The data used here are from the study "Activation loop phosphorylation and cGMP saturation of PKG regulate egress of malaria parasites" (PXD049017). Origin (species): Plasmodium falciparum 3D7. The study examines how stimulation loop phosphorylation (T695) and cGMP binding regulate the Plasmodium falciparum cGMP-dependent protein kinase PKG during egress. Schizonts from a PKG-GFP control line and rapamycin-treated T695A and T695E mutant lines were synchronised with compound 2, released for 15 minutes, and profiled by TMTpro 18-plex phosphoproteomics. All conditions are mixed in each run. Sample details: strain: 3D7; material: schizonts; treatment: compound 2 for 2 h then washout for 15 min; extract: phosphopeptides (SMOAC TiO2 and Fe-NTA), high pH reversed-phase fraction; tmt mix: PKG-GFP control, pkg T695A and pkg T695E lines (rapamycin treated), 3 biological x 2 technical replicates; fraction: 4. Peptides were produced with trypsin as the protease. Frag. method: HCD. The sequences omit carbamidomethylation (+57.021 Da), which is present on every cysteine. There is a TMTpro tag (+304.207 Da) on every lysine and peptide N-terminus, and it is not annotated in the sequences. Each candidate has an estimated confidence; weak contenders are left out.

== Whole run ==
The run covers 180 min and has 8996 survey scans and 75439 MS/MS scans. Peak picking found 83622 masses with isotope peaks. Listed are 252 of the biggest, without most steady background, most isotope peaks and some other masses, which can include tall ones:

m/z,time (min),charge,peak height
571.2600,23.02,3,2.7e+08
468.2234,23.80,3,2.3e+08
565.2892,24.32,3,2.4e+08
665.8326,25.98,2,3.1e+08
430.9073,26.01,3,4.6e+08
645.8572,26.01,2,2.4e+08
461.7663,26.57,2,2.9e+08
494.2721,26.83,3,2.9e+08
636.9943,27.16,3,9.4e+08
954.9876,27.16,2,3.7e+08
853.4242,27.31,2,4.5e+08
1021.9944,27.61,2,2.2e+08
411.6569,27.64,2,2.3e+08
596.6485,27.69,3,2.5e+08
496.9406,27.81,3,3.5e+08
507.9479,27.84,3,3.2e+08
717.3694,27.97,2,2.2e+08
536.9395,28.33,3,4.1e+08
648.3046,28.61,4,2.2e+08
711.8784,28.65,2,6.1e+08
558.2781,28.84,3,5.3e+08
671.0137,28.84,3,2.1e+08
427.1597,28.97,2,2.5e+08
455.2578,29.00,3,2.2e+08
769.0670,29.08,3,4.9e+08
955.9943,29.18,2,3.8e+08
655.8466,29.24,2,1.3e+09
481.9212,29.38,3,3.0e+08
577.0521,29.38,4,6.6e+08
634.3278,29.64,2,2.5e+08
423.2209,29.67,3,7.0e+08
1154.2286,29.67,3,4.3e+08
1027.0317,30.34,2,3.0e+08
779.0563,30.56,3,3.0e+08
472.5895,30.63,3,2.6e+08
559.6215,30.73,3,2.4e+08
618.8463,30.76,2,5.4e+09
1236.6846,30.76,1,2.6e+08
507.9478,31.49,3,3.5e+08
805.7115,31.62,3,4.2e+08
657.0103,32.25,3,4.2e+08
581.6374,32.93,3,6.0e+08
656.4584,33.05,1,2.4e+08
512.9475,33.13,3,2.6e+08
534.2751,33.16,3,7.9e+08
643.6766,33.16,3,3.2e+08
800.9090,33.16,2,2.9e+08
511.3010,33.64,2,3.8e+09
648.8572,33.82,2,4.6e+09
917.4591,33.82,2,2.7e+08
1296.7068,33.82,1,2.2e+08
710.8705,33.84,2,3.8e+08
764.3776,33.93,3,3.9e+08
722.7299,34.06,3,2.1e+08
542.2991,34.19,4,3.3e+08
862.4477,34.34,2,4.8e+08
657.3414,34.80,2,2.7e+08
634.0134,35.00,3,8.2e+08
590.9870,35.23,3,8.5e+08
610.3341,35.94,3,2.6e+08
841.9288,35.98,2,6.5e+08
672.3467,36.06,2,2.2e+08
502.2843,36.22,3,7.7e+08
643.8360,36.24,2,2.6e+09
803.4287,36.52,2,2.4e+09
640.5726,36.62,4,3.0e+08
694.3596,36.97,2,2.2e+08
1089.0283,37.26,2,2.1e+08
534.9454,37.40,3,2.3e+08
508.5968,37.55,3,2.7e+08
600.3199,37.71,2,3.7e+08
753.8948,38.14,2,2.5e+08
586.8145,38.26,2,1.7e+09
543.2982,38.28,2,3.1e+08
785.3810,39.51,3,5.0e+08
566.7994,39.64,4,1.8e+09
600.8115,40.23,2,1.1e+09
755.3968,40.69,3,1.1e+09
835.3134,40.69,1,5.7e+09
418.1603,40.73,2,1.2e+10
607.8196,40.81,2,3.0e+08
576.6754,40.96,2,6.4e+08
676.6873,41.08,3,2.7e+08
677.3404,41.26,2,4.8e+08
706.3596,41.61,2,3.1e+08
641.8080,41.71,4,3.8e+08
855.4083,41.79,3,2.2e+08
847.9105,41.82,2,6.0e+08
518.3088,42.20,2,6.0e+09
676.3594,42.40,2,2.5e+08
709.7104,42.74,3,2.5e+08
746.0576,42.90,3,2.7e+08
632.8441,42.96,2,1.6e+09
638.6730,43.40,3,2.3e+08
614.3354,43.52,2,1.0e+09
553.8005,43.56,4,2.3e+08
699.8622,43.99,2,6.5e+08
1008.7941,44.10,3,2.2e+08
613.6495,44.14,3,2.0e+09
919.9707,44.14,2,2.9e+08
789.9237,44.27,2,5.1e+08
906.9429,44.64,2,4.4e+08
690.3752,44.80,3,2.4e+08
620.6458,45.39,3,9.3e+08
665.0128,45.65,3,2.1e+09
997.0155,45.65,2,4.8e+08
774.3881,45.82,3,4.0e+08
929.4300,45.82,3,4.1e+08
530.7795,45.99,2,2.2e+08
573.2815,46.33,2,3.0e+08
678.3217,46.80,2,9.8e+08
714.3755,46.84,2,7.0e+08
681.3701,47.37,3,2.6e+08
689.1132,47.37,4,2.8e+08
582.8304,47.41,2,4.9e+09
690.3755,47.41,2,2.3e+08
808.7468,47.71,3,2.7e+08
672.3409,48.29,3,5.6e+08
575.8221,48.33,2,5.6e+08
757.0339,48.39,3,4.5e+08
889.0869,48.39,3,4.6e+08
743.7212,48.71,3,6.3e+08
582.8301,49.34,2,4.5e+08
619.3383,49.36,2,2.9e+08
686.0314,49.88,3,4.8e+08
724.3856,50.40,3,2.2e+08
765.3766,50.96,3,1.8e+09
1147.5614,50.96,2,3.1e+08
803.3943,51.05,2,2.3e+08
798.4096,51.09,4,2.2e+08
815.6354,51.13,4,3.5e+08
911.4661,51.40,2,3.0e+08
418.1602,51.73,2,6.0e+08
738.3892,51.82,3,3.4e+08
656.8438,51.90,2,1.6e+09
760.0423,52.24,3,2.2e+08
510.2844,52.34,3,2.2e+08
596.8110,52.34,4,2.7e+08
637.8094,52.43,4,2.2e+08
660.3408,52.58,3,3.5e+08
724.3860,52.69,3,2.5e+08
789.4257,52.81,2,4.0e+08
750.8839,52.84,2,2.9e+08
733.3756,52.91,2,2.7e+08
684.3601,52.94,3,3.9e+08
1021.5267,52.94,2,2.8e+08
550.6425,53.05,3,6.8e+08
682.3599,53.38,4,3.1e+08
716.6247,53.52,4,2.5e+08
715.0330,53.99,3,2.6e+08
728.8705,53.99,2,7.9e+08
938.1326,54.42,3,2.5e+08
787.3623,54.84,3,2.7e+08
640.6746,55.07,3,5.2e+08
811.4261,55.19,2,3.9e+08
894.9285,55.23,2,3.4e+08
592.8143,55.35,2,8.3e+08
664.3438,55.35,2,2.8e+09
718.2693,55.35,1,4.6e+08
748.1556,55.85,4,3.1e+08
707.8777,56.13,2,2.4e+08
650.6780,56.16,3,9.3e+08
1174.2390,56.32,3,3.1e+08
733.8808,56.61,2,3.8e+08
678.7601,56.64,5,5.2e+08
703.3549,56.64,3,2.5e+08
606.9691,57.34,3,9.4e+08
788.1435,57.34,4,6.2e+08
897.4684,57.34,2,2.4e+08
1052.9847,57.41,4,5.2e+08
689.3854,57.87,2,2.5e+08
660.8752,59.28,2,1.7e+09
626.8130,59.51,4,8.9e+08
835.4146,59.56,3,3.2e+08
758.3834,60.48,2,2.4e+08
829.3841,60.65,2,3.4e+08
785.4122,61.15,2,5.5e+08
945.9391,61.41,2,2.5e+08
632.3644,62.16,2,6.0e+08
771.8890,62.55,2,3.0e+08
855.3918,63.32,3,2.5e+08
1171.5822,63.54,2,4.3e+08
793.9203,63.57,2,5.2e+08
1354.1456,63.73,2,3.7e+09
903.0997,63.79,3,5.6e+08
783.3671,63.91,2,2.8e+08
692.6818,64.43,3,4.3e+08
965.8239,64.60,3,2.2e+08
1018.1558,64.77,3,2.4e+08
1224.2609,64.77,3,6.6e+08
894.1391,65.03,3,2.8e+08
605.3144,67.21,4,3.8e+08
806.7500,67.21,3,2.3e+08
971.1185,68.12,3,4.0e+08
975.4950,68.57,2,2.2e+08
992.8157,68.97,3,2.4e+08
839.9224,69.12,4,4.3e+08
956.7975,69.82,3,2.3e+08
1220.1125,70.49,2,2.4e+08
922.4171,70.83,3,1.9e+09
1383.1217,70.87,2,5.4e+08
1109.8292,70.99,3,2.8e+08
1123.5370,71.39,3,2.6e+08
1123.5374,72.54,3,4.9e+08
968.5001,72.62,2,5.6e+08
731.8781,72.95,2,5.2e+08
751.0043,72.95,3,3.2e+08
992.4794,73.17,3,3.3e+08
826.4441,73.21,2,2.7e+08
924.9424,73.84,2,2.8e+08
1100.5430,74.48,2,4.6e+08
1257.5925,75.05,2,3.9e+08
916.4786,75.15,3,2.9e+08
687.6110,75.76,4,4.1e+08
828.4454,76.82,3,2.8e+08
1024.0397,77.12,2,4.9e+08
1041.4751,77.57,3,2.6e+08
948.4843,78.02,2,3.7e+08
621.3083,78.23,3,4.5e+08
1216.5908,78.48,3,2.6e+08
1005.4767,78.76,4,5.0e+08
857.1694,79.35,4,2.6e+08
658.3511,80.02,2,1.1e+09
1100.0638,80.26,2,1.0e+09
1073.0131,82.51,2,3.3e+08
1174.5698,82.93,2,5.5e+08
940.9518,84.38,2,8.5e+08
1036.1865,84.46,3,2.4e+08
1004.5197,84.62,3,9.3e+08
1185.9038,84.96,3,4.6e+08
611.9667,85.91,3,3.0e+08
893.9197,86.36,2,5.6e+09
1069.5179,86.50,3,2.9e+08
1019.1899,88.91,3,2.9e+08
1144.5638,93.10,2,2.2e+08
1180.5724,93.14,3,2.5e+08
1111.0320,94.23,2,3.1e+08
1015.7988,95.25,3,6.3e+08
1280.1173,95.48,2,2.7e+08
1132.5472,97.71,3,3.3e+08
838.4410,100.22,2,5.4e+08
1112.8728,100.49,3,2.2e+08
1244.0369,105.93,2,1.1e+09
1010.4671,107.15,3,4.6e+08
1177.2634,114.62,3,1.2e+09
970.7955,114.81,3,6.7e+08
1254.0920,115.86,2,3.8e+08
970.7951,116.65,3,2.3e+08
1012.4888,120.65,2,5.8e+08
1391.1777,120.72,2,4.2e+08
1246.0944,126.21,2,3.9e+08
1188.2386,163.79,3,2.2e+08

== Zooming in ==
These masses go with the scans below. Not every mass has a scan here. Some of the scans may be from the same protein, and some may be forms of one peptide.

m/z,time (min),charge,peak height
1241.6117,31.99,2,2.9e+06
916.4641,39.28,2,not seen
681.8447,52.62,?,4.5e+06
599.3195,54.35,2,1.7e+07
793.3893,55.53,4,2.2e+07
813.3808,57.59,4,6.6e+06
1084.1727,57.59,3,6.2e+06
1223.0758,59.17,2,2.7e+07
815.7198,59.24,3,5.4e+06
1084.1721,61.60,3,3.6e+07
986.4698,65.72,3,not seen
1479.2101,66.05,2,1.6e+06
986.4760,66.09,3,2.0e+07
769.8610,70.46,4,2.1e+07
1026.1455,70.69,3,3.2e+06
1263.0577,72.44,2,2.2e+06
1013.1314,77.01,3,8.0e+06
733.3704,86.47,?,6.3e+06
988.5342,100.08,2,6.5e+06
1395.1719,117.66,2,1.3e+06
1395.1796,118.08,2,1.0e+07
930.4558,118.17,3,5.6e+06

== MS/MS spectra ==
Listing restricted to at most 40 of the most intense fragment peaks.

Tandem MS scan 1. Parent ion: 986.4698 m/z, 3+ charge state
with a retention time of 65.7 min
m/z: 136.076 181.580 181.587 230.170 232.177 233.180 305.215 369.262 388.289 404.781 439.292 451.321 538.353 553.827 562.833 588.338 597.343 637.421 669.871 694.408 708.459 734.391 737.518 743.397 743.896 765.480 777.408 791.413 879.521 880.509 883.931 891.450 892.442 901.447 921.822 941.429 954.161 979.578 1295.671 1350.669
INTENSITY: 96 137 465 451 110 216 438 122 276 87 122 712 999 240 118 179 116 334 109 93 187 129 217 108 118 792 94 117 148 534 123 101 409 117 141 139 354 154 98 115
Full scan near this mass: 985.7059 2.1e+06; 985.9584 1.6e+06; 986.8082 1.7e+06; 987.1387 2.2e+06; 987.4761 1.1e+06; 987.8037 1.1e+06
Labelled peaks: 451.321 -> y1+ +K, 538.353 -> y2+ +S, 637.421 -> y3+ +V, 708.459 -> y4+ +A, 765.480 -> y5+ +G, 879.521 -> y6+ +N, 737.518 -> b1+ +K, 369.262 -> b1++, 404.781 -> b2++ +A, 439.292 -> b3-H3PO4++, 553.827 -> b5-H3PO4++, 597.343 -> b6-H3PO4++, 743.397 -> b8-H3PO4++, 941.429 -> b11-H3PO4++, 136.076 -> immonium Y, 305.215 -> tag ion, 743.896 -> b8-H3PO4++ isotope
Proposed sequence: KAS(ph)NDSYENS(ph)DVNGAVSK (80%)
Source protein: DnaJ protein, putative (PF3D7_0823800, Q8IB72), if the peptide is right

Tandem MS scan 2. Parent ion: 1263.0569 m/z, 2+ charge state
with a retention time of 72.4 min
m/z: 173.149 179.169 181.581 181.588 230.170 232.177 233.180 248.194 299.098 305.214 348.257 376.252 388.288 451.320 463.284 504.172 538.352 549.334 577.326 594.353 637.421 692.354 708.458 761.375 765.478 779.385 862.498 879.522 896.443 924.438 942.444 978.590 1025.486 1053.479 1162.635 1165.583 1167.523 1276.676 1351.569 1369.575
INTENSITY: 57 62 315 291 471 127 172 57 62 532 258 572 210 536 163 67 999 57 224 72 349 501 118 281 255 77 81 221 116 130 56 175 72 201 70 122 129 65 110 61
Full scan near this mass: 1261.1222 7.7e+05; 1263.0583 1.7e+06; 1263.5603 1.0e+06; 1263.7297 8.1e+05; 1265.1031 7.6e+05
Labelled peaks: 451.320 -> y1+ +K, 538.352 -> y2+ +S, 637.421 -> y3+ +V, 708.458 -> y4+ +A, 765.478 -> y5+ +G, 879.522 -> y6+ +N, 978.590 -> y7+ +V, 376.252 -> b1+ +A, 463.284 -> b2+ +S, 577.326 -> b3+ +N, 692.354 -> b4+ +D, 862.498 -> y6-NH3+, 1162.635 -> y9-H3PO4+, 1276.676 -> y10-H3PO4+, 761.375 -> b5-H3PO4+, 924.438 -> b6-H3PO4+, 1053.479 -> b7-H3PO4+, 1167.523 -> b8-H3PO4+, 348.257 -> a1+, 549.334 -> a3+, 305.214 -> tag ion
Proposed sequence: ASNDS(ph)YENS(ph)DVNGAVSK (99%)
Source protein: DnaJ protein, putative (PF3D7_0823800, Q8IB72)

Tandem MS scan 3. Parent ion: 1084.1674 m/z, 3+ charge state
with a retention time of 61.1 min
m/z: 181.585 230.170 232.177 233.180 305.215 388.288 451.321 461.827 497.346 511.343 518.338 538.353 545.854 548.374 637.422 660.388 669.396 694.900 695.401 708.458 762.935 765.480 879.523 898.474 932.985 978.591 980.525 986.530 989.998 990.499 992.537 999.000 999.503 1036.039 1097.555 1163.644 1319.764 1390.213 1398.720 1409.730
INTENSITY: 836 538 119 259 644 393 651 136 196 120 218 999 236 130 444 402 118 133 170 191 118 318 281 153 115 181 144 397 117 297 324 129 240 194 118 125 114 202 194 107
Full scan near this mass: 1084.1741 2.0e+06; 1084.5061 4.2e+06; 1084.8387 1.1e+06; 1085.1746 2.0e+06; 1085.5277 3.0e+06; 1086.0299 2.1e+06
Labelled peaks: 451.321 -> y1+ +K, 538.353 -> y2+ +S, 637.422 -> y3+ +V, 708.458 -> y4+ +A, 765.480 -> y5+ +G, 879.523 -> y6+ +N, 978.591 -> y7+ +V, 518.338 -> b2+ +GR, 511.343 -> b4++ +KA, 545.854 -> b5-H3PO4++, 1319.764 -> b7-H3PO4+, 660.388 -> b7-H3PO4++, 305.215 -> tag ion
Proposed sequence: GRKAS(ph)NDS(ph)YENS(ph)DVNGAVSK (45%); GRKAS(ph)NDSY(ph)ENS(ph)DVNGAVSK (30%); GRKAS(ph)NDS(ph)Y(ph)ENSDVNGAVSK (20%)
Source protein: DnaJ protein, putative (PF3D7_0823800, Q8IB72)

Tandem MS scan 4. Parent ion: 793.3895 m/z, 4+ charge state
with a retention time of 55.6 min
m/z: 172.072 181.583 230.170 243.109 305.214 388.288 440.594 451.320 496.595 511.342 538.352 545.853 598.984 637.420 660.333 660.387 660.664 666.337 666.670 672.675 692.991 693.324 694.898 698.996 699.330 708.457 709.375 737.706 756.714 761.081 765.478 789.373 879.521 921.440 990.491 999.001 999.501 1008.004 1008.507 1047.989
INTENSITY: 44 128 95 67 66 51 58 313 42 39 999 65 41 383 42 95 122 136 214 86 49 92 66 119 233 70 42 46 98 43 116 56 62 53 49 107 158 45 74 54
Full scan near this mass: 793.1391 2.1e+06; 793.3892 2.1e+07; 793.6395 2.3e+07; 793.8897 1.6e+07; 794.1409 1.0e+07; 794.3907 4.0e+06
Labelled peaks: 451.320 -> y1+ +K, 538.352 -> y2+ +S, 637.420 -> y3+ +V, 708.457 -> y4+ +A, 765.478 -> y5+ +G, 879.521 -> y6+ +N, 511.342 -> b4++, 709.375 -> b7++ +S(ph)ND, 545.853 -> b5-H3PO4++, 660.387 -> b7-H3PO4++, 1047.989 -> b13-H3PO4++, 172.072 -> internal NG, 243.109 -> internal NGA, 305.214 -> tag ion
Proposed sequence: GRKAS(ph)NDS(ph)YENSDVNGAVSK (50%); GRKAS(ph)NDSYENS(ph)DVNGAVSK (35%); GRKAS(ph)NDSY(ph)ENSDVNGAVSK (15%)
Source protein: DnaJ protein, putative (PF3D7_0823800, Q8IB72)

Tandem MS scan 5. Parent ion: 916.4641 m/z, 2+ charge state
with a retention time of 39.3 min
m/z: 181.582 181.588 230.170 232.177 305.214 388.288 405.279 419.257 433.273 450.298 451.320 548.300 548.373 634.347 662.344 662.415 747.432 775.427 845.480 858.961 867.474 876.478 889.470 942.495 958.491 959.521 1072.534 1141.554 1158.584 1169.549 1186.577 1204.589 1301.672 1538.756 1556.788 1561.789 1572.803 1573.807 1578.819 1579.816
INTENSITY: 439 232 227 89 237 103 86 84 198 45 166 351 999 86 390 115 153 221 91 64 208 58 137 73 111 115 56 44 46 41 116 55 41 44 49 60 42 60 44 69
Labelled peaks: 451.320 -> y1+ +K, 548.373 -> y2+ +P, 662.415 -> y3+ +N, 433.273 -> b1+ +Q, 548.300 -> b2+ +D, 662.344 -> b3+ +N, 775.427 -> b4+ +I, 889.470 -> b5+ +N, 845.480 -> y5-H3PO4+, 959.521 -> y6-H3PO4+, 1301.672 -> y9-H3PO4+, 958.491 -> b6-H3PO4+, 1072.534 -> b7-H3PO4+, 1186.577 -> b8-H3PO4+, 405.279 -> a1+, 634.347 -> a3+, 747.432 -> a4+, 867.474 -> precursor-H3PO4++, 305.214 -> tag ion
Proposed sequence: QDNINS(ph)NNPK (99%)
Source protein: Uncharacterized protein MAL13P1.304 (MAL13P1.304, Q8ID94)

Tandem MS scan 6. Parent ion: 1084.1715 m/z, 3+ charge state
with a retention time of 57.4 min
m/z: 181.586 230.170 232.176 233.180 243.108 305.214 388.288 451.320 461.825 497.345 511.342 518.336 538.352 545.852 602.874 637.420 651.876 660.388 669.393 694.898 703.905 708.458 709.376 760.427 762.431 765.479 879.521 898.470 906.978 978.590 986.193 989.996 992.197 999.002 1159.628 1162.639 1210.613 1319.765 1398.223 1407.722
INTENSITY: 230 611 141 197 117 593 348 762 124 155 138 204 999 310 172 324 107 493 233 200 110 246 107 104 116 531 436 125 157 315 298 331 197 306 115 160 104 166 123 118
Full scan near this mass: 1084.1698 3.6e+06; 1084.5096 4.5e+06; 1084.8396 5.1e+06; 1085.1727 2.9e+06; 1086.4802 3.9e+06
Compared with scan 2, the neutral mass is about 725.39 Da heavier. Shared peaks include scan 2's y1+, y2+, y3+, y4+, y5+, y6+ and y7+.
Labelled peaks: 451.320 -> y1+ +K, 538.352 -> y2+ +S, 637.420 -> y3+ +V, 708.458 -> y4+ +A, 765.479 -> y5+ +G, 879.521 -> y6+ +N, 978.590 -> y7+ +V, 518.336 -> b2+ +GR, 511.342 -> b4++ +KA, 709.376 -> b7++ +S(ph)ND, 1162.639 -> y9-H3PO4+, 545.852 -> b5-H3PO4++, 602.874 -> b6-H3PO4++, 1319.765 -> b7-H3PO4+, 660.388 -> b7-H3PO4++, 703.905 -> b8-H3PO4++, 243.108 -> internal NGA, 305.214 -> tag ion
Proposed sequence: GRKAS(ph)NDSY(ph)ENS(ph)DVNGAVSK (90%); GRKAS(ph)NDS(ph)YENS(ph)DVNGAVSK (5%)
Source protein: DnaJ protein, putative (PF3D7_0823800, Q8IB72)

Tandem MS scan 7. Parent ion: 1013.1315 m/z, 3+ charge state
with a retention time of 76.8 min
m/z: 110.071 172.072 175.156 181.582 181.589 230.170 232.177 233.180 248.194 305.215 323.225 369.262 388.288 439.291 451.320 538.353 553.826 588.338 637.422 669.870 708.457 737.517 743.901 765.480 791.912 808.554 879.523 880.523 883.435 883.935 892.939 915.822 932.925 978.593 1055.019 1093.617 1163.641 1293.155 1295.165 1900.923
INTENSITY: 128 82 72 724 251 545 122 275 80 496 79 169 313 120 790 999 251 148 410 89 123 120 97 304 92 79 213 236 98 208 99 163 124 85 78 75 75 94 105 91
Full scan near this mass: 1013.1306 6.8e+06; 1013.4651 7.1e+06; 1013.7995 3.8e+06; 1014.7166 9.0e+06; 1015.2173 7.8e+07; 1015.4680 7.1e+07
Labelled peaks: 451.320 -> y1+ +K, 538.353 -> y2+ +S, 637.422 -> y3+ +V, 708.457 -> y4+ +A, 765.480 -> y5+ +G, 879.523 -> y6+ +N, 978.593 -> y7+ +V, 1093.617 -> y8+ +D, 737.517 -> b1+ +K, 369.262 -> b1++, 808.554 -> b2+ +A, 439.291 -> b3-H3PO4++, 553.826 -> b5-H3PO4++, 172.072 -> internal NG, 305.215 -> tag ion, 880.523 -> y6+ isotope
Proposed sequence: KAS(ph)NDS(ph)YENS(ph)DVNGAVSK (45%); KAS(ph)NDSY(ph)ENS(ph)DVNGAVSK (30%); KAS(ph)NDS(ph)Y(ph)ENSDVNGAVSK (25%)
Source protein: DnaJ protein, putative (PF3D7_0823800, Q8IB72)

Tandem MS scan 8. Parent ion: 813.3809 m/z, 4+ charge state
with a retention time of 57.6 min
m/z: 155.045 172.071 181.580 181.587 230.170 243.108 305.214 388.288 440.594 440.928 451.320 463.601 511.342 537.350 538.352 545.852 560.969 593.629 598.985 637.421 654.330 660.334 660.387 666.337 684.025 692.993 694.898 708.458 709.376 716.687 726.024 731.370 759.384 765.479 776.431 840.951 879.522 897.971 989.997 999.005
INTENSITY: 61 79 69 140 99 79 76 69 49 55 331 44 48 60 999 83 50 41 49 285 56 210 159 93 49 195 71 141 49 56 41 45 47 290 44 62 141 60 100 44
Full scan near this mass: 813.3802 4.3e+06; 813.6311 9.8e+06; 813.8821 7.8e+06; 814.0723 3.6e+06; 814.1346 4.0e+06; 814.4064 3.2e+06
Same neutral mass as scan 6, at another charge and at about the same time. A modification may sit on another residue here, which would move the fragments between the two sites. Recurring here: scan 6's b4++, b7++, y1+, y2+, y3+, y4+, y5+ and y6+.
Labelled peaks: 451.320 -> y1+ +K, 538.352 -> y2+ +S, 637.421 -> y3+ +V, 708.458 -> y4+ +A, 765.479 -> y5+ +G, 879.522 -> y6+ +N, 511.342 -> b4++, 709.376 -> b7++ +S(ph)ND, 545.852 -> b5-H3PO4++, 660.387 -> b7-H3PO4++, 172.071 -> internal NG, 243.108 -> internal NGA, 305.214 -> tag ion
Proposed sequence: GRKAS(ph)NDS(ph)YENS(ph)DVNGAVSK (50%); GRKAS(ph)NDSY(ph)ENS(ph)DVNGAVSK (25%); GRKAS(ph)NDS(ph)Y(ph)ENSDVNGAVSK (15%)
Source protein: DnaJ protein, putative (PF3D7_0823800, Q8IB72)

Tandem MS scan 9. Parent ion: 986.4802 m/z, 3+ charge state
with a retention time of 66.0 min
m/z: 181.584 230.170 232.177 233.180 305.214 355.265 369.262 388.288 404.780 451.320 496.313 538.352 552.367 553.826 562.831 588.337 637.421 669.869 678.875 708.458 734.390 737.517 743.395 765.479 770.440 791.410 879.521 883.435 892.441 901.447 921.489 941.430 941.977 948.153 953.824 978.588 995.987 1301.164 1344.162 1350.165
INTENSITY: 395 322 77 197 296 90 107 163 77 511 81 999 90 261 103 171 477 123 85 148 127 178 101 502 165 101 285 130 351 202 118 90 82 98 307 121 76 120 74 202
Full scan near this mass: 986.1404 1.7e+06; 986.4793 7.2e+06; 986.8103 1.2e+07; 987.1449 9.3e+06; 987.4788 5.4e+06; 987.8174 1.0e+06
Relative to scan 6, this peptide measures about 293.07 Da lighter. Recurring here: scan 6's y1+, y2+, y3+, y4+, y5+, y6+ and y7+.
Labelled peaks: 451.320 -> y1+ +K, 538.352 -> y2+ +S, 637.421 -> y3+ +V, 708.458 -> y4+ +A, 765.479 -> y5+ +G, 879.521 -> y6+ +N, 978.588 -> y7+ +V, 737.517 -> b1+ +K, 369.262 -> b1++, 404.780 -> b2++ +A, 496.313 -> b4-H3PO4++, 553.826 -> b5-H3PO4++, 678.875 -> b7-H3PO4++, 743.395 -> b8-H3PO4++, 941.430 -> b11-H3PO4++, 953.824 -> precursor-H3PO4+++, 305.214 -> tag ion
Proposed sequence: KAS(ph)NDSYENS(ph)DVNGAVSK (90%); KASNDS(ph)YENS(ph)DVNGAVSK (5%)
Source protein: DnaJ protein, putative (PF3D7_0823800, Q8IB72)

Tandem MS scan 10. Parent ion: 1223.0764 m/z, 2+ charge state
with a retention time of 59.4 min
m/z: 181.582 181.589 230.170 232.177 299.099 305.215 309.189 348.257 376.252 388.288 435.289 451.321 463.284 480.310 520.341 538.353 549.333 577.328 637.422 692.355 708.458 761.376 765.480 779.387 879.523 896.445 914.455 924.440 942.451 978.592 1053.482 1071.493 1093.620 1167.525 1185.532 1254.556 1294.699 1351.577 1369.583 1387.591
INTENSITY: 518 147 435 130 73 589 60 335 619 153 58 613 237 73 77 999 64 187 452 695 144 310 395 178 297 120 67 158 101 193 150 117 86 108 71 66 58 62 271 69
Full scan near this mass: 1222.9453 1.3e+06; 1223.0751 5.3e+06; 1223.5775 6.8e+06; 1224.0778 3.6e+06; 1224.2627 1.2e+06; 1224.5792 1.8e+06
Relative to scan 2, this peptide measures about 79.96 Da lighter. The peaks in common include scan 2's b4+, y1+, y2+, y3+, y4+, y5+, y6+ and y7+.
Labelled peaks: 451.321 -> y1+ +K, 538.353 -> y2+ +S, 637.422 -> y3+ +V, 708.458 -> y4+ +A, 765.480 -> y5+ +G, 879.523 -> y6+ +N, 978.592 -> y7+ +V, 1093.620 -> y8+ +D, 376.252 -> b1+ +A, 463.284 -> b2+ +S, 577.328 -> b3+ +N, 692.355 -> b4+ +D, 779.387 -> b5+ +S, 942.451 -> b6+ +Y, 1071.493 -> b7+ +E, 1185.532 -> b8+ +N, 520.341 -> y2-H2O+, 761.376 -> b5-H2O+, 924.440 -> b6-H2O+, 1053.482 -> b7-H2O+, 1167.525 -> b8-H2O+, 1254.556 -> b9-H3PO4+, 1369.583 -> b10-H3PO4+, 348.257 -> a1+, 435.289 -> a2+, 549.333 -> a3+, 914.455 -> a6+, 305.215 -> tag ion
Proposed sequence: ASNDSYENS(ph)DVNGAVSK (98%)
Source protein: DnaJ protein, putative (PF3D7_0823800, Q8IB72)

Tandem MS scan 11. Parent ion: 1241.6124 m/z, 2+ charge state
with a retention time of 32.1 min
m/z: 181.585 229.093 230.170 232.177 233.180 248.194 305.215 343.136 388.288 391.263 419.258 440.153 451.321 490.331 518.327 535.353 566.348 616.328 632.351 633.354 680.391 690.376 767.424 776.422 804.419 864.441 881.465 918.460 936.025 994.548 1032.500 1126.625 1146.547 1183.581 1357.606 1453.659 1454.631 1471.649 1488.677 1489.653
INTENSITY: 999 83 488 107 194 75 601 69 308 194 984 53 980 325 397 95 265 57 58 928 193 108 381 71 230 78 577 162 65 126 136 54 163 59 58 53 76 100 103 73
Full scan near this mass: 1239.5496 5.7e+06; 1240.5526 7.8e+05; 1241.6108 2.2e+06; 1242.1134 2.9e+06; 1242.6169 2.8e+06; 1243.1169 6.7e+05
Labelled peaks: 451.321 -> y1+ +K, 566.348 -> y2+ +D, 680.391 -> y3+ +N, 767.424 -> y4+ +S, 881.465 -> y5+ +N, 994.548 -> y6+ +I, 419.258 -> b1+ +N, 518.327 -> b2+ +V, 633.354 -> b3+ +D, 690.376 -> b4+ +G, 804.419 -> b5+ +N, 918.460 -> b6+ +N, 1032.500 -> b7+ +N, 1146.547 -> b8+ +N, 1488.677 -> b11+ +NNN, 864.441 -> y5-NH3+, 616.328 -> b3-NH3+, 1357.606 -> b10-NH3+, 1471.649 -> b11-NH3+, 391.263 -> a1+, 490.331 -> a2+, 776.422 -> a5+, 229.093 -> internal NN, 343.136 -> internal NNN, 305.215 -> tag ion
Proposed sequence: NVDGNNNNNNNINSNDK (99%)
Source protein: Uncharacterized protein MAL13P1.304 (MAL13P1.304, Q8ID94)

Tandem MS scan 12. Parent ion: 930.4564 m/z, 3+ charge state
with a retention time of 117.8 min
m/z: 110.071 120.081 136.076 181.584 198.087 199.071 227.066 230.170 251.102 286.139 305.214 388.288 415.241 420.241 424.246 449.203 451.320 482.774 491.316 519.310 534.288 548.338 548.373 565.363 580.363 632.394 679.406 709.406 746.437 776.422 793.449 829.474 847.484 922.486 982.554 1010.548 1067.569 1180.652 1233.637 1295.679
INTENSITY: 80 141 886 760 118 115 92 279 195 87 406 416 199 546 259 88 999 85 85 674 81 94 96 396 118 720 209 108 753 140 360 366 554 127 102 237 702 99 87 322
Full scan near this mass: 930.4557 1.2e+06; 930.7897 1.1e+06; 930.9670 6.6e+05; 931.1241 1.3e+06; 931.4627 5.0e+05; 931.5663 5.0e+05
Labelled peaks: 451.320 -> y1+ +K, 565.363 -> y2+ +N, 679.406 -> y3+ +N, 793.449 -> y4+ +N, 922.486 -> y5+ +E, 420.241 -> b1+ +D, 519.310 -> b2+ +V, 632.394 -> b3+ +L, 746.437 -> b4+ +N, 847.484 -> b5+ +T, 1010.548 -> b6+ +Y, 1067.569 -> b7+ +G, 1180.652 -> b8+ +I, 1295.679 -> b9+ +D, 548.338 -> y2-NH3+, 776.422 -> y4-NH3+, 1233.637 -> y8-H3PO4+, 829.474 -> b5-H2O+, 491.316 -> a2+, 982.554 -> a6+, 286.139 -> internal GID, 449.203 -> internal YGID, 136.076 -> immonium Y, 305.214 -> tag ion
Proposed sequence: DVLNTYGIDYLS(ph)EENNNK (95%)
Source protein: Uncharacterized protein (PF3D7_1227600, Q8I5E2)

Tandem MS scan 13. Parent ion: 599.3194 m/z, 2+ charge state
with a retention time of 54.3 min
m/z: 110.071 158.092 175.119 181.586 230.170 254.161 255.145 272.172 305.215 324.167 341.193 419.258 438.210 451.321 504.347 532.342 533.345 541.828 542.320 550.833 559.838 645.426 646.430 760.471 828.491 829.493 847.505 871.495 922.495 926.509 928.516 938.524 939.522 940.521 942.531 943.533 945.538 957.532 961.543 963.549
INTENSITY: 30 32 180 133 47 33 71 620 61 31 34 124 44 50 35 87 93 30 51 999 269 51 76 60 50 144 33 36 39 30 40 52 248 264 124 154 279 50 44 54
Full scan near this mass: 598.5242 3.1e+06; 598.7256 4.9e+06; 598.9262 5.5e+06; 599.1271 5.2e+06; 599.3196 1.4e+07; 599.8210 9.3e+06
Labelled peaks: 175.119 -> y1+ +R, 272.172 -> y2+ +P, 419.258 -> b1+ +N, 532.342 -> b2+ +L, 645.426 -> b3+ +L, 158.092 -> y1-NH3+, 254.161 -> y2-H2O+, 255.145 -> y2-NH3+, 341.193 -> y3-H3PO4+, 828.491 -> b5-H3PO4+, 504.347 -> a2+, 305.215 -> tag ion
Proposed sequence: NLLNS(ph)PR (95%)
Source protein: Uncharacterized protein (PF3D7_0726600, Q8IBJ0)

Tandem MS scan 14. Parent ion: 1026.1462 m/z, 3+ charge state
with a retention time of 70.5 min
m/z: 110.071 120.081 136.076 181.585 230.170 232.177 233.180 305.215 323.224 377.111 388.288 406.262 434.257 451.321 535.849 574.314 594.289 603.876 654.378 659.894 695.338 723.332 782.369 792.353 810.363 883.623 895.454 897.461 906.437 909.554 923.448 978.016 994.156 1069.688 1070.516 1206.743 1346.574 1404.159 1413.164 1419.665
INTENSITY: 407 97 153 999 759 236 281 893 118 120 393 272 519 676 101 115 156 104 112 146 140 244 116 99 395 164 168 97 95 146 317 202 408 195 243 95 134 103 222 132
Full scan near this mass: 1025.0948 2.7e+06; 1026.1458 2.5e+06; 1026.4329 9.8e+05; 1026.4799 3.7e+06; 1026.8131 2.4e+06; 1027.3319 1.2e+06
Labelled peaks: 451.321 -> y1+ +K, 883.623 -> y2+ +K, 1069.688 -> y4+ +GE, 1206.743 -> y5+ +H, 603.876 -> y5++, 434.257 -> b1+ +E, 594.289 -> b2+ +C, 723.332 -> b3+ +E, 810.363 -> b4+ +S, 923.448 -> b5+ +I, 1070.516 -> b6+ +F, 792.353 -> b4-H2O+, 406.262 -> a1+, 695.338 -> a3+, 782.369 -> a4+, 895.454 -> a5+, 377.111 -> internal CES, 110.071 -> immonium H, 120.081 -> immonium F, 305.215 -> tag ion
Proposed sequence: ECESIFCDS(ph)NDEHGEKK (99%)
Source protein: Uncharacterized protein (PF3D7_1227600, Q8I5E2)

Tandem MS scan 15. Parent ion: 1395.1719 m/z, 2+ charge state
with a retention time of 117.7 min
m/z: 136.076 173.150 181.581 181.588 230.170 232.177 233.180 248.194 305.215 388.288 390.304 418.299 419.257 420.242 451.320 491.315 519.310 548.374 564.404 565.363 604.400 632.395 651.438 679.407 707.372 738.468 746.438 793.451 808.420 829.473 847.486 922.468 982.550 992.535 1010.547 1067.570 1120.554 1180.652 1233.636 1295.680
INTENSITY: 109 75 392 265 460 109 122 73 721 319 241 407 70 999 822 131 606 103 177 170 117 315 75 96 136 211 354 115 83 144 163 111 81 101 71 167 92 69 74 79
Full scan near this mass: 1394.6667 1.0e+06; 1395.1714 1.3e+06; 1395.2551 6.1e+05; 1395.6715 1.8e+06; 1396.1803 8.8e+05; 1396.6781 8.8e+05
The same neutral mass as scan 12, in a different charge state and at about the same time. The peaks in common include that scan's b6+, b7+, b8+, b9+, y1+, y2+, y3+ and y4+.
Labelled peaks: 451.320 -> y1+ +K, 565.363 -> y2+ +N, 679.407 -> y3+ +N, 793.451 -> y4+ +N, 420.242 -> b1+ +D, 519.310 -> b2+ +V, 632.395 -> b3+ +L, 746.438 -> b4+ +N, 847.486 -> b5+ +T, 1010.547 -> b6+ +Y, 1067.570 -> b7+ +G, 1180.652 -> b8+ +I, 1295.680 -> b9+ +D, 1120.554 -> y7-H3PO4+, 1233.636 -> y8-H3PO4+, 829.473 -> b5-H2O+, 992.535 -> b6-H2O+, 491.315 -> a2+, 604.400 -> a3+, 982.550 -> a6+, 136.076 -> immonium Y, 305.215 -> tag ion
Proposed sequence: DVLNTYGIDYLS(ph)EENNNK (98%)
Source protein: Uncharacterized protein (PF3D7_1227600, Q8I5E2)

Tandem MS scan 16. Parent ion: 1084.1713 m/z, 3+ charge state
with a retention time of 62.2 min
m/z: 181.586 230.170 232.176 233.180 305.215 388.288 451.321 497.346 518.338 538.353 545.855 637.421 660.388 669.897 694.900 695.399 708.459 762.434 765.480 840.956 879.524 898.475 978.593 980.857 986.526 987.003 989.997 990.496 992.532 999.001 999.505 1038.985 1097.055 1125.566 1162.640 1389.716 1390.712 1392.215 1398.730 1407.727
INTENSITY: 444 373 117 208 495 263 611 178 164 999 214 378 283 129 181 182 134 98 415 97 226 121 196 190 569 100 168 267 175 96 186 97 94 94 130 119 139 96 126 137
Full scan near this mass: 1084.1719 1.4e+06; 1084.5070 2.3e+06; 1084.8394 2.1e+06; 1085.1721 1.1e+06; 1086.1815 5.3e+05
Same precursor as scan 6, but 5 min later. A modification may sit on another residue here, which would move the fragments between the two sites. Recurring here: that scan's b2+, y1+, y2+, y3+, y4+, y5+, y6+ and y7+.
Labelled peaks: 451.321 -> y1+ +K, 538.353 -> y2+ +S, 637.421 -> y3+ +V, 708.459 -> y4+ +A, 765.480 -> y5+ +G, 879.524 -> y6+ +N, 978.593 -> y7+ +V, 518.338 -> b2+ +GR, 1162.640 -> y9-H3PO4+, 545.855 -> b5-H3PO4++, 660.388 -> b7-H3PO4++, 305.215 -> tag ion
Proposed sequence: GRKAS(ph)NDS(ph)YENS(ph)DVNGAVSK (55%); GRKAS(ph)NDSY(ph)ENS(ph)DVNGAVSK (35%); GRKAS(ph)NDS(ph)Y(ph)ENSDVNGAVSK (10%)
Source protein: DnaJ protein, putative (PF3D7_0823800, Q8IB72)

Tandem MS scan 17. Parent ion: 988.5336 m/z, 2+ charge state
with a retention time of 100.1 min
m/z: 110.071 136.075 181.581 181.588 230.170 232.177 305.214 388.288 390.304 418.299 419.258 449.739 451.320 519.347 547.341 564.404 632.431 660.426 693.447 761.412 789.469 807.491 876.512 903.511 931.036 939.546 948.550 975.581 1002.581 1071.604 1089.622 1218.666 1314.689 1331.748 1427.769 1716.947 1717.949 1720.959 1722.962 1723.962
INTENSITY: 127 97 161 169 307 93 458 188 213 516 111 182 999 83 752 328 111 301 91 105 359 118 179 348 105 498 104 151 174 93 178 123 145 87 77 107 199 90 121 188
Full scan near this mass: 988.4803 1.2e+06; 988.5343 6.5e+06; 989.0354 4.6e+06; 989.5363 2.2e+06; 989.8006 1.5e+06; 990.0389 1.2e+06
Labelled peaks: 451.320 -> y1+ +K, 564.404 -> y2+ +I, 693.447 -> y3+ +E, 807.491 -> y4+ +N, 418.299 -> b1+ +L, 547.341 -> b2+ +E, 660.426 -> b3+ +I, 789.469 -> b4+ +E, 903.511 -> b5+ +N, 1002.581 -> b6+ +V, 876.512 -> y5-H3PO4+, 975.581 -> y6-H3PO4+, 1089.622 -> y7-H3PO4+, 1218.666 -> y8-H3PO4+, 1331.748 -> y9-H3PO4+, 1071.604 -> b7-H3PO4+, 1314.689 -> b9-H3PO4+, 1427.769 -> b10-H3PO4+, 390.304 -> a1+, 519.347 -> a2+, 632.431 -> a3+, 939.546 -> precursor-H3PO4++, 305.214 -> tag ion
Proposed sequence: LEIENVS(ph)NEIK (99%)
Source protein: Uncharacterized protein MAL13P1.304 (MAL13P1.304, Q8ID94)

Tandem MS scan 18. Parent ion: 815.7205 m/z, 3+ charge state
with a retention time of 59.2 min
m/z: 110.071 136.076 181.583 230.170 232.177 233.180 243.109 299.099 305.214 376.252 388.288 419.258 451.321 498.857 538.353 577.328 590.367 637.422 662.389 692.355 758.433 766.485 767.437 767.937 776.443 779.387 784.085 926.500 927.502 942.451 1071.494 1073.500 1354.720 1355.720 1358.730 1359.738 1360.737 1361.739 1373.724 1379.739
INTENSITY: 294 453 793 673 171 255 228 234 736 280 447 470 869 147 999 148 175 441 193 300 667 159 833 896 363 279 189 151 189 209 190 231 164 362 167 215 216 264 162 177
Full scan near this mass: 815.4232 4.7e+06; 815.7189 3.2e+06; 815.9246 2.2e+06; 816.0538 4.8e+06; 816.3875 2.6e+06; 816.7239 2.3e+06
The same neutral mass as scan 10, at another charge and at about the same time. The peaks in common include scan 10's b3+, b4+, b5+, b6+, b7+, y1+, y2+ and y3+.
Labelled peaks: 451.321 -> y1+ +K, 538.353 -> y2+ +S, 637.422 -> y3+ +V, 376.252 -> b1+ +A, 577.328 -> b3+ +SN, 692.355 -> b4+ +D, 779.387 -> b5+ +S, 942.451 -> b6+ +Y, 1071.494 -> b7+ +E, 243.109 -> internal NGA, 136.076 -> immonium Y, 305.214 -> tag ion
Proposed sequence: ASNDSYENS(ph)DVNGAVSK (98%)
Source protein: DnaJ protein, putative (PF3D7_0823800, Q8IB72)

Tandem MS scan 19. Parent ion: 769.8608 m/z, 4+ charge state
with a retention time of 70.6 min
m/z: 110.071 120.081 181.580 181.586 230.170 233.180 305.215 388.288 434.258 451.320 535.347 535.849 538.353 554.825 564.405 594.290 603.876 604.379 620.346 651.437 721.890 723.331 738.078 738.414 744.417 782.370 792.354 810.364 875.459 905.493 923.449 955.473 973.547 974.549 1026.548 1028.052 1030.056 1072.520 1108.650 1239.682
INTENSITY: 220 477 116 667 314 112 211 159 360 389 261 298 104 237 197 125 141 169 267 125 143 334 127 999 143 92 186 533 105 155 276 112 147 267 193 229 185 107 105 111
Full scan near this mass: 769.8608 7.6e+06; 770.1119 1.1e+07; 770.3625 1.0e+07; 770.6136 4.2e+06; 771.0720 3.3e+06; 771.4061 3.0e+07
The same neutral mass as scan 14, in a different charge state and at about the same time. The peaks in common include scan 14's b1+, b2+, b3+, b4+, b5+, y1+ and y5++.
Labelled peaks: 451.320 -> y1+ +K, 535.347 -> y4++ +GEK, 603.876 -> y5++ +H, 434.258 -> b1+ +E, 594.290 -> b2+ +C, 723.331 -> b3+ +E, 810.364 -> b4+ +S, 923.449 -> b5+ +I, 792.354 -> b4-H2O+, 782.370 -> a4+, 110.071 -> immonium H, 120.081 -> immonium F, 305.215 -> tag ion, 535.849 -> y4++ isotope, 604.379 -> y5++ isotope
Proposed sequence: ECESIFCDS(ph)NDEHGEKK (99%)
Source protein: Uncharacterized protein (PF3D7_1227600, Q8I5E2)

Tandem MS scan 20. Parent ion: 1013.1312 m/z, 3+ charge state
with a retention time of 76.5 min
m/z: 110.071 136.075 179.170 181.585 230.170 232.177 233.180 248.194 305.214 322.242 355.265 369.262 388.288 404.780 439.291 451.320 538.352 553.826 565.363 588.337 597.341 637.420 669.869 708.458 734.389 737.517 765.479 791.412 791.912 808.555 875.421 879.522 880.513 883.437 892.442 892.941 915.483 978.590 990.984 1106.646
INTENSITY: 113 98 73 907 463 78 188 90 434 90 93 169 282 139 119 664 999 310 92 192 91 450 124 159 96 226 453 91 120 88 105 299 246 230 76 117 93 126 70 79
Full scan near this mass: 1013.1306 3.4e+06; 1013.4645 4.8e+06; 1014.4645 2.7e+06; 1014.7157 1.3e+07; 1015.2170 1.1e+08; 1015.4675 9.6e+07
Compared with scan 9, this peptide measures about 79.95 Da heavier. The peaks in common include scan 9's b2++, y1+, y2+, y3+, y4+, y5+, y6+ and y7+.
Labelled peaks: 451.320 -> y1+ +K, 538.352 -> y2+ +S, 637.420 -> y3+ +V, 708.458 -> y4+ +A, 765.479 -> y5+ +G, 879.522 -> y6+ +N, 978.590 -> y7+ +V, 737.517 -> b1+ +K, 369.262 -> b1++, 808.555 -> b2+ +A, 404.780 -> b2++, 439.291 -> b3-H3PO4++, 1106.646 -> b5-H3PO4+, 553.826 -> b5-H3PO4++, 597.341 -> b6-H3PO4++, 136.075 -> immonium Y, 305.214 -> tag ion
Proposed sequence: KAS(ph)NDSY(ph)ENS(ph)DVNGAVSK (75%); KAS(ph)NDS(ph)YENS(ph)DVNGAVSK (15%); KAS(ph)NDS(ph)Y(ph)ENSDVNGAVSK (5%)
Source protein: DnaJ protein, putative (PF3D7_0823800, Q8IB72)

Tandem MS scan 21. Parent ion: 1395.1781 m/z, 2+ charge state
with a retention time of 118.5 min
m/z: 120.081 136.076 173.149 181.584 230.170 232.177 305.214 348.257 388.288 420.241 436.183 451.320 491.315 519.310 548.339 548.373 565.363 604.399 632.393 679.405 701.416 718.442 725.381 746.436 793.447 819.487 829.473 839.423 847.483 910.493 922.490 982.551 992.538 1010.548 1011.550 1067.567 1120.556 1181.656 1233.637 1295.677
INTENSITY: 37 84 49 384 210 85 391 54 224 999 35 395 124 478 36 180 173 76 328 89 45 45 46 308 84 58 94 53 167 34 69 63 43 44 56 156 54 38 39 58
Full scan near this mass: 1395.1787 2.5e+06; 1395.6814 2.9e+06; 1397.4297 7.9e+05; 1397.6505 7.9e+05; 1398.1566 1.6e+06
The same neutral mass as scan 12, in a different charge state. Recurring here: scan 12's b6+, b7+, b9+, y1+, y2+, y3+, y4+ and y5+.
Labelled peaks: 451.320 -> y1+ +K, 565.363 -> y2+ +N, 679.405 -> y3+ +N, 793.447 -> y4+ +N, 922.490 -> y5+ +E, 420.241 -> b1+ +D, 519.310 -> b2+ +V, 632.393 -> b3+ +L, 746.436 -> b4+ +N, 847.483 -> b5+ +T, 1010.548 -> b6+ +Y, 1067.567 -> b7+ +G, 1295.677 -> b9+ +ID, 548.339 -> y2-NH3+, 1120.556 -> y7-H3PO4+, 1233.637 -> y8-H3PO4+, 829.473 -> b5-H2O+, 992.538 -> b6-H2O+, 491.315 -> a2+, 604.399 -> a3+, 718.442 -> a4+, 819.487 -> a5+, 982.551 -> a6+, 436.183 -> internal NTYG, 136.076 -> immonium Y, 305.214 -> tag ion, 1011.550 -> b6+ isotope
Proposed sequence: DVLNTYGIDYLS(ph)EENNNK (98%)
Source protein: Uncharacterized protein (PF3D7_1227600, Q8I5E2)

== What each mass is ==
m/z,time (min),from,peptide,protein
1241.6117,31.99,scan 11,NVDGNNNNNNNINSNDK,MAL13P1.304
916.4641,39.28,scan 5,QDNINS(ph)NNPK,MAL13P1.304
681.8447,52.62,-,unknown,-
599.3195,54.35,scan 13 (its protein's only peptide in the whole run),NLLNS(ph)PR,Uncharacterized protein (Q8IBJ0) (rests on one peptide)
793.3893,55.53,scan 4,GRKAS(ph)NDS(ph)YENSDVNGAVSK (site uncertain),"DnaJ protein, putative (Q8IB72)"
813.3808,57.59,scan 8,GRKAS(ph)NDS(ph)YENS(ph)DVNGAVSK (site uncertain),"DnaJ protein, putative (Q8IB72)"
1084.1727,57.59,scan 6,GRKAS(ph)NDSY(ph)ENS(ph)DVNGAVSK (site uncertain),"DnaJ protein, putative (Q8IB72)"
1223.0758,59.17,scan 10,ASNDSYENS(ph)DVNGAVSK,"DnaJ protein, putative (Q8IB72)"
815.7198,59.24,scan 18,ASNDSYENS(ph)DVNGAVSK,"DnaJ protein, putative (Q8IB72)"
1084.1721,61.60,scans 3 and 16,GRKAS(ph)NDS(ph)YENS(ph)DVNGAVSK (site uncertain),"DnaJ protein, putative (Q8IB72)"
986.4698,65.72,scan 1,KAS(ph)NDSYENS(ph)DVNGAVSK (uncertain),"DnaJ protein, putative (Q8IB72), if the peptide is right"
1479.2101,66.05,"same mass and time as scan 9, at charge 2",KAS(ph)NDSYENS(ph)DVNGAVSK (site uncertain),"DnaJ protein, putative (Q8IB72)"
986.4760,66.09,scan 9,KAS(ph)NDSYENS(ph)DVNGAVSK (site uncertain),"DnaJ protein, putative (Q8IB72)"
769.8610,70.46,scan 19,ECESIFCDS(ph)NDEHGEKK,Uncharacterized protein (Q8I5E2)
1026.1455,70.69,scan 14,ECESIFCDS(ph)NDEHGEKK,Uncharacterized protein (Q8I5E2)
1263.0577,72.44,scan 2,ASNDS(ph)YENS(ph)DVNGAVSK,"DnaJ protein, putative (Q8IB72)"
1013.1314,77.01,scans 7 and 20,KAS(ph)NDSY(ph)ENS(ph)DVNGAVSK (site uncertain),"DnaJ protein, putative (Q8IB72)"
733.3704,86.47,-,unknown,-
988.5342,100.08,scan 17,LEIENVS(ph)NEIK,MAL13P1.304
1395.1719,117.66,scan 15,DVLNTYGIDYLS(ph)EENNNK,Uncharacterized protein (Q8I5E2)
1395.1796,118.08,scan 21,DVLNTYGIDYLS(ph)EENNNK,Uncharacterized protein (Q8I5E2)
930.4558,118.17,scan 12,DVLNTYGIDYLS(ph)EENNNK,Uncharacterized protein (Q8I5E2)

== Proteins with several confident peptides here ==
- Scans 2, 3, 4, 6, 7, 8, 9, 10, 16, 18 and 20: 3 peptides of DnaJ protein, putative (PF3D7_0823800, Q8IB72). These scans cover residues 2-21 of its 655 residues. Scan 1 may belong here too.
- Scans 5, 11 and 17: 3 peptides of Uncharacterized protein MAL13P1.304 (MAL13P1.304, Q8ID94). These scans cover residues 763-779, 966-975 and 1690-1700 of its 1792 residues.
- Scans 12, 14, 15, 19 and 21: 2 peptides of Uncharacterized protein (PF3D7_1227600, Q8I5E2). These scans cover residues 618-635 and 974-990 of its 1115 residues.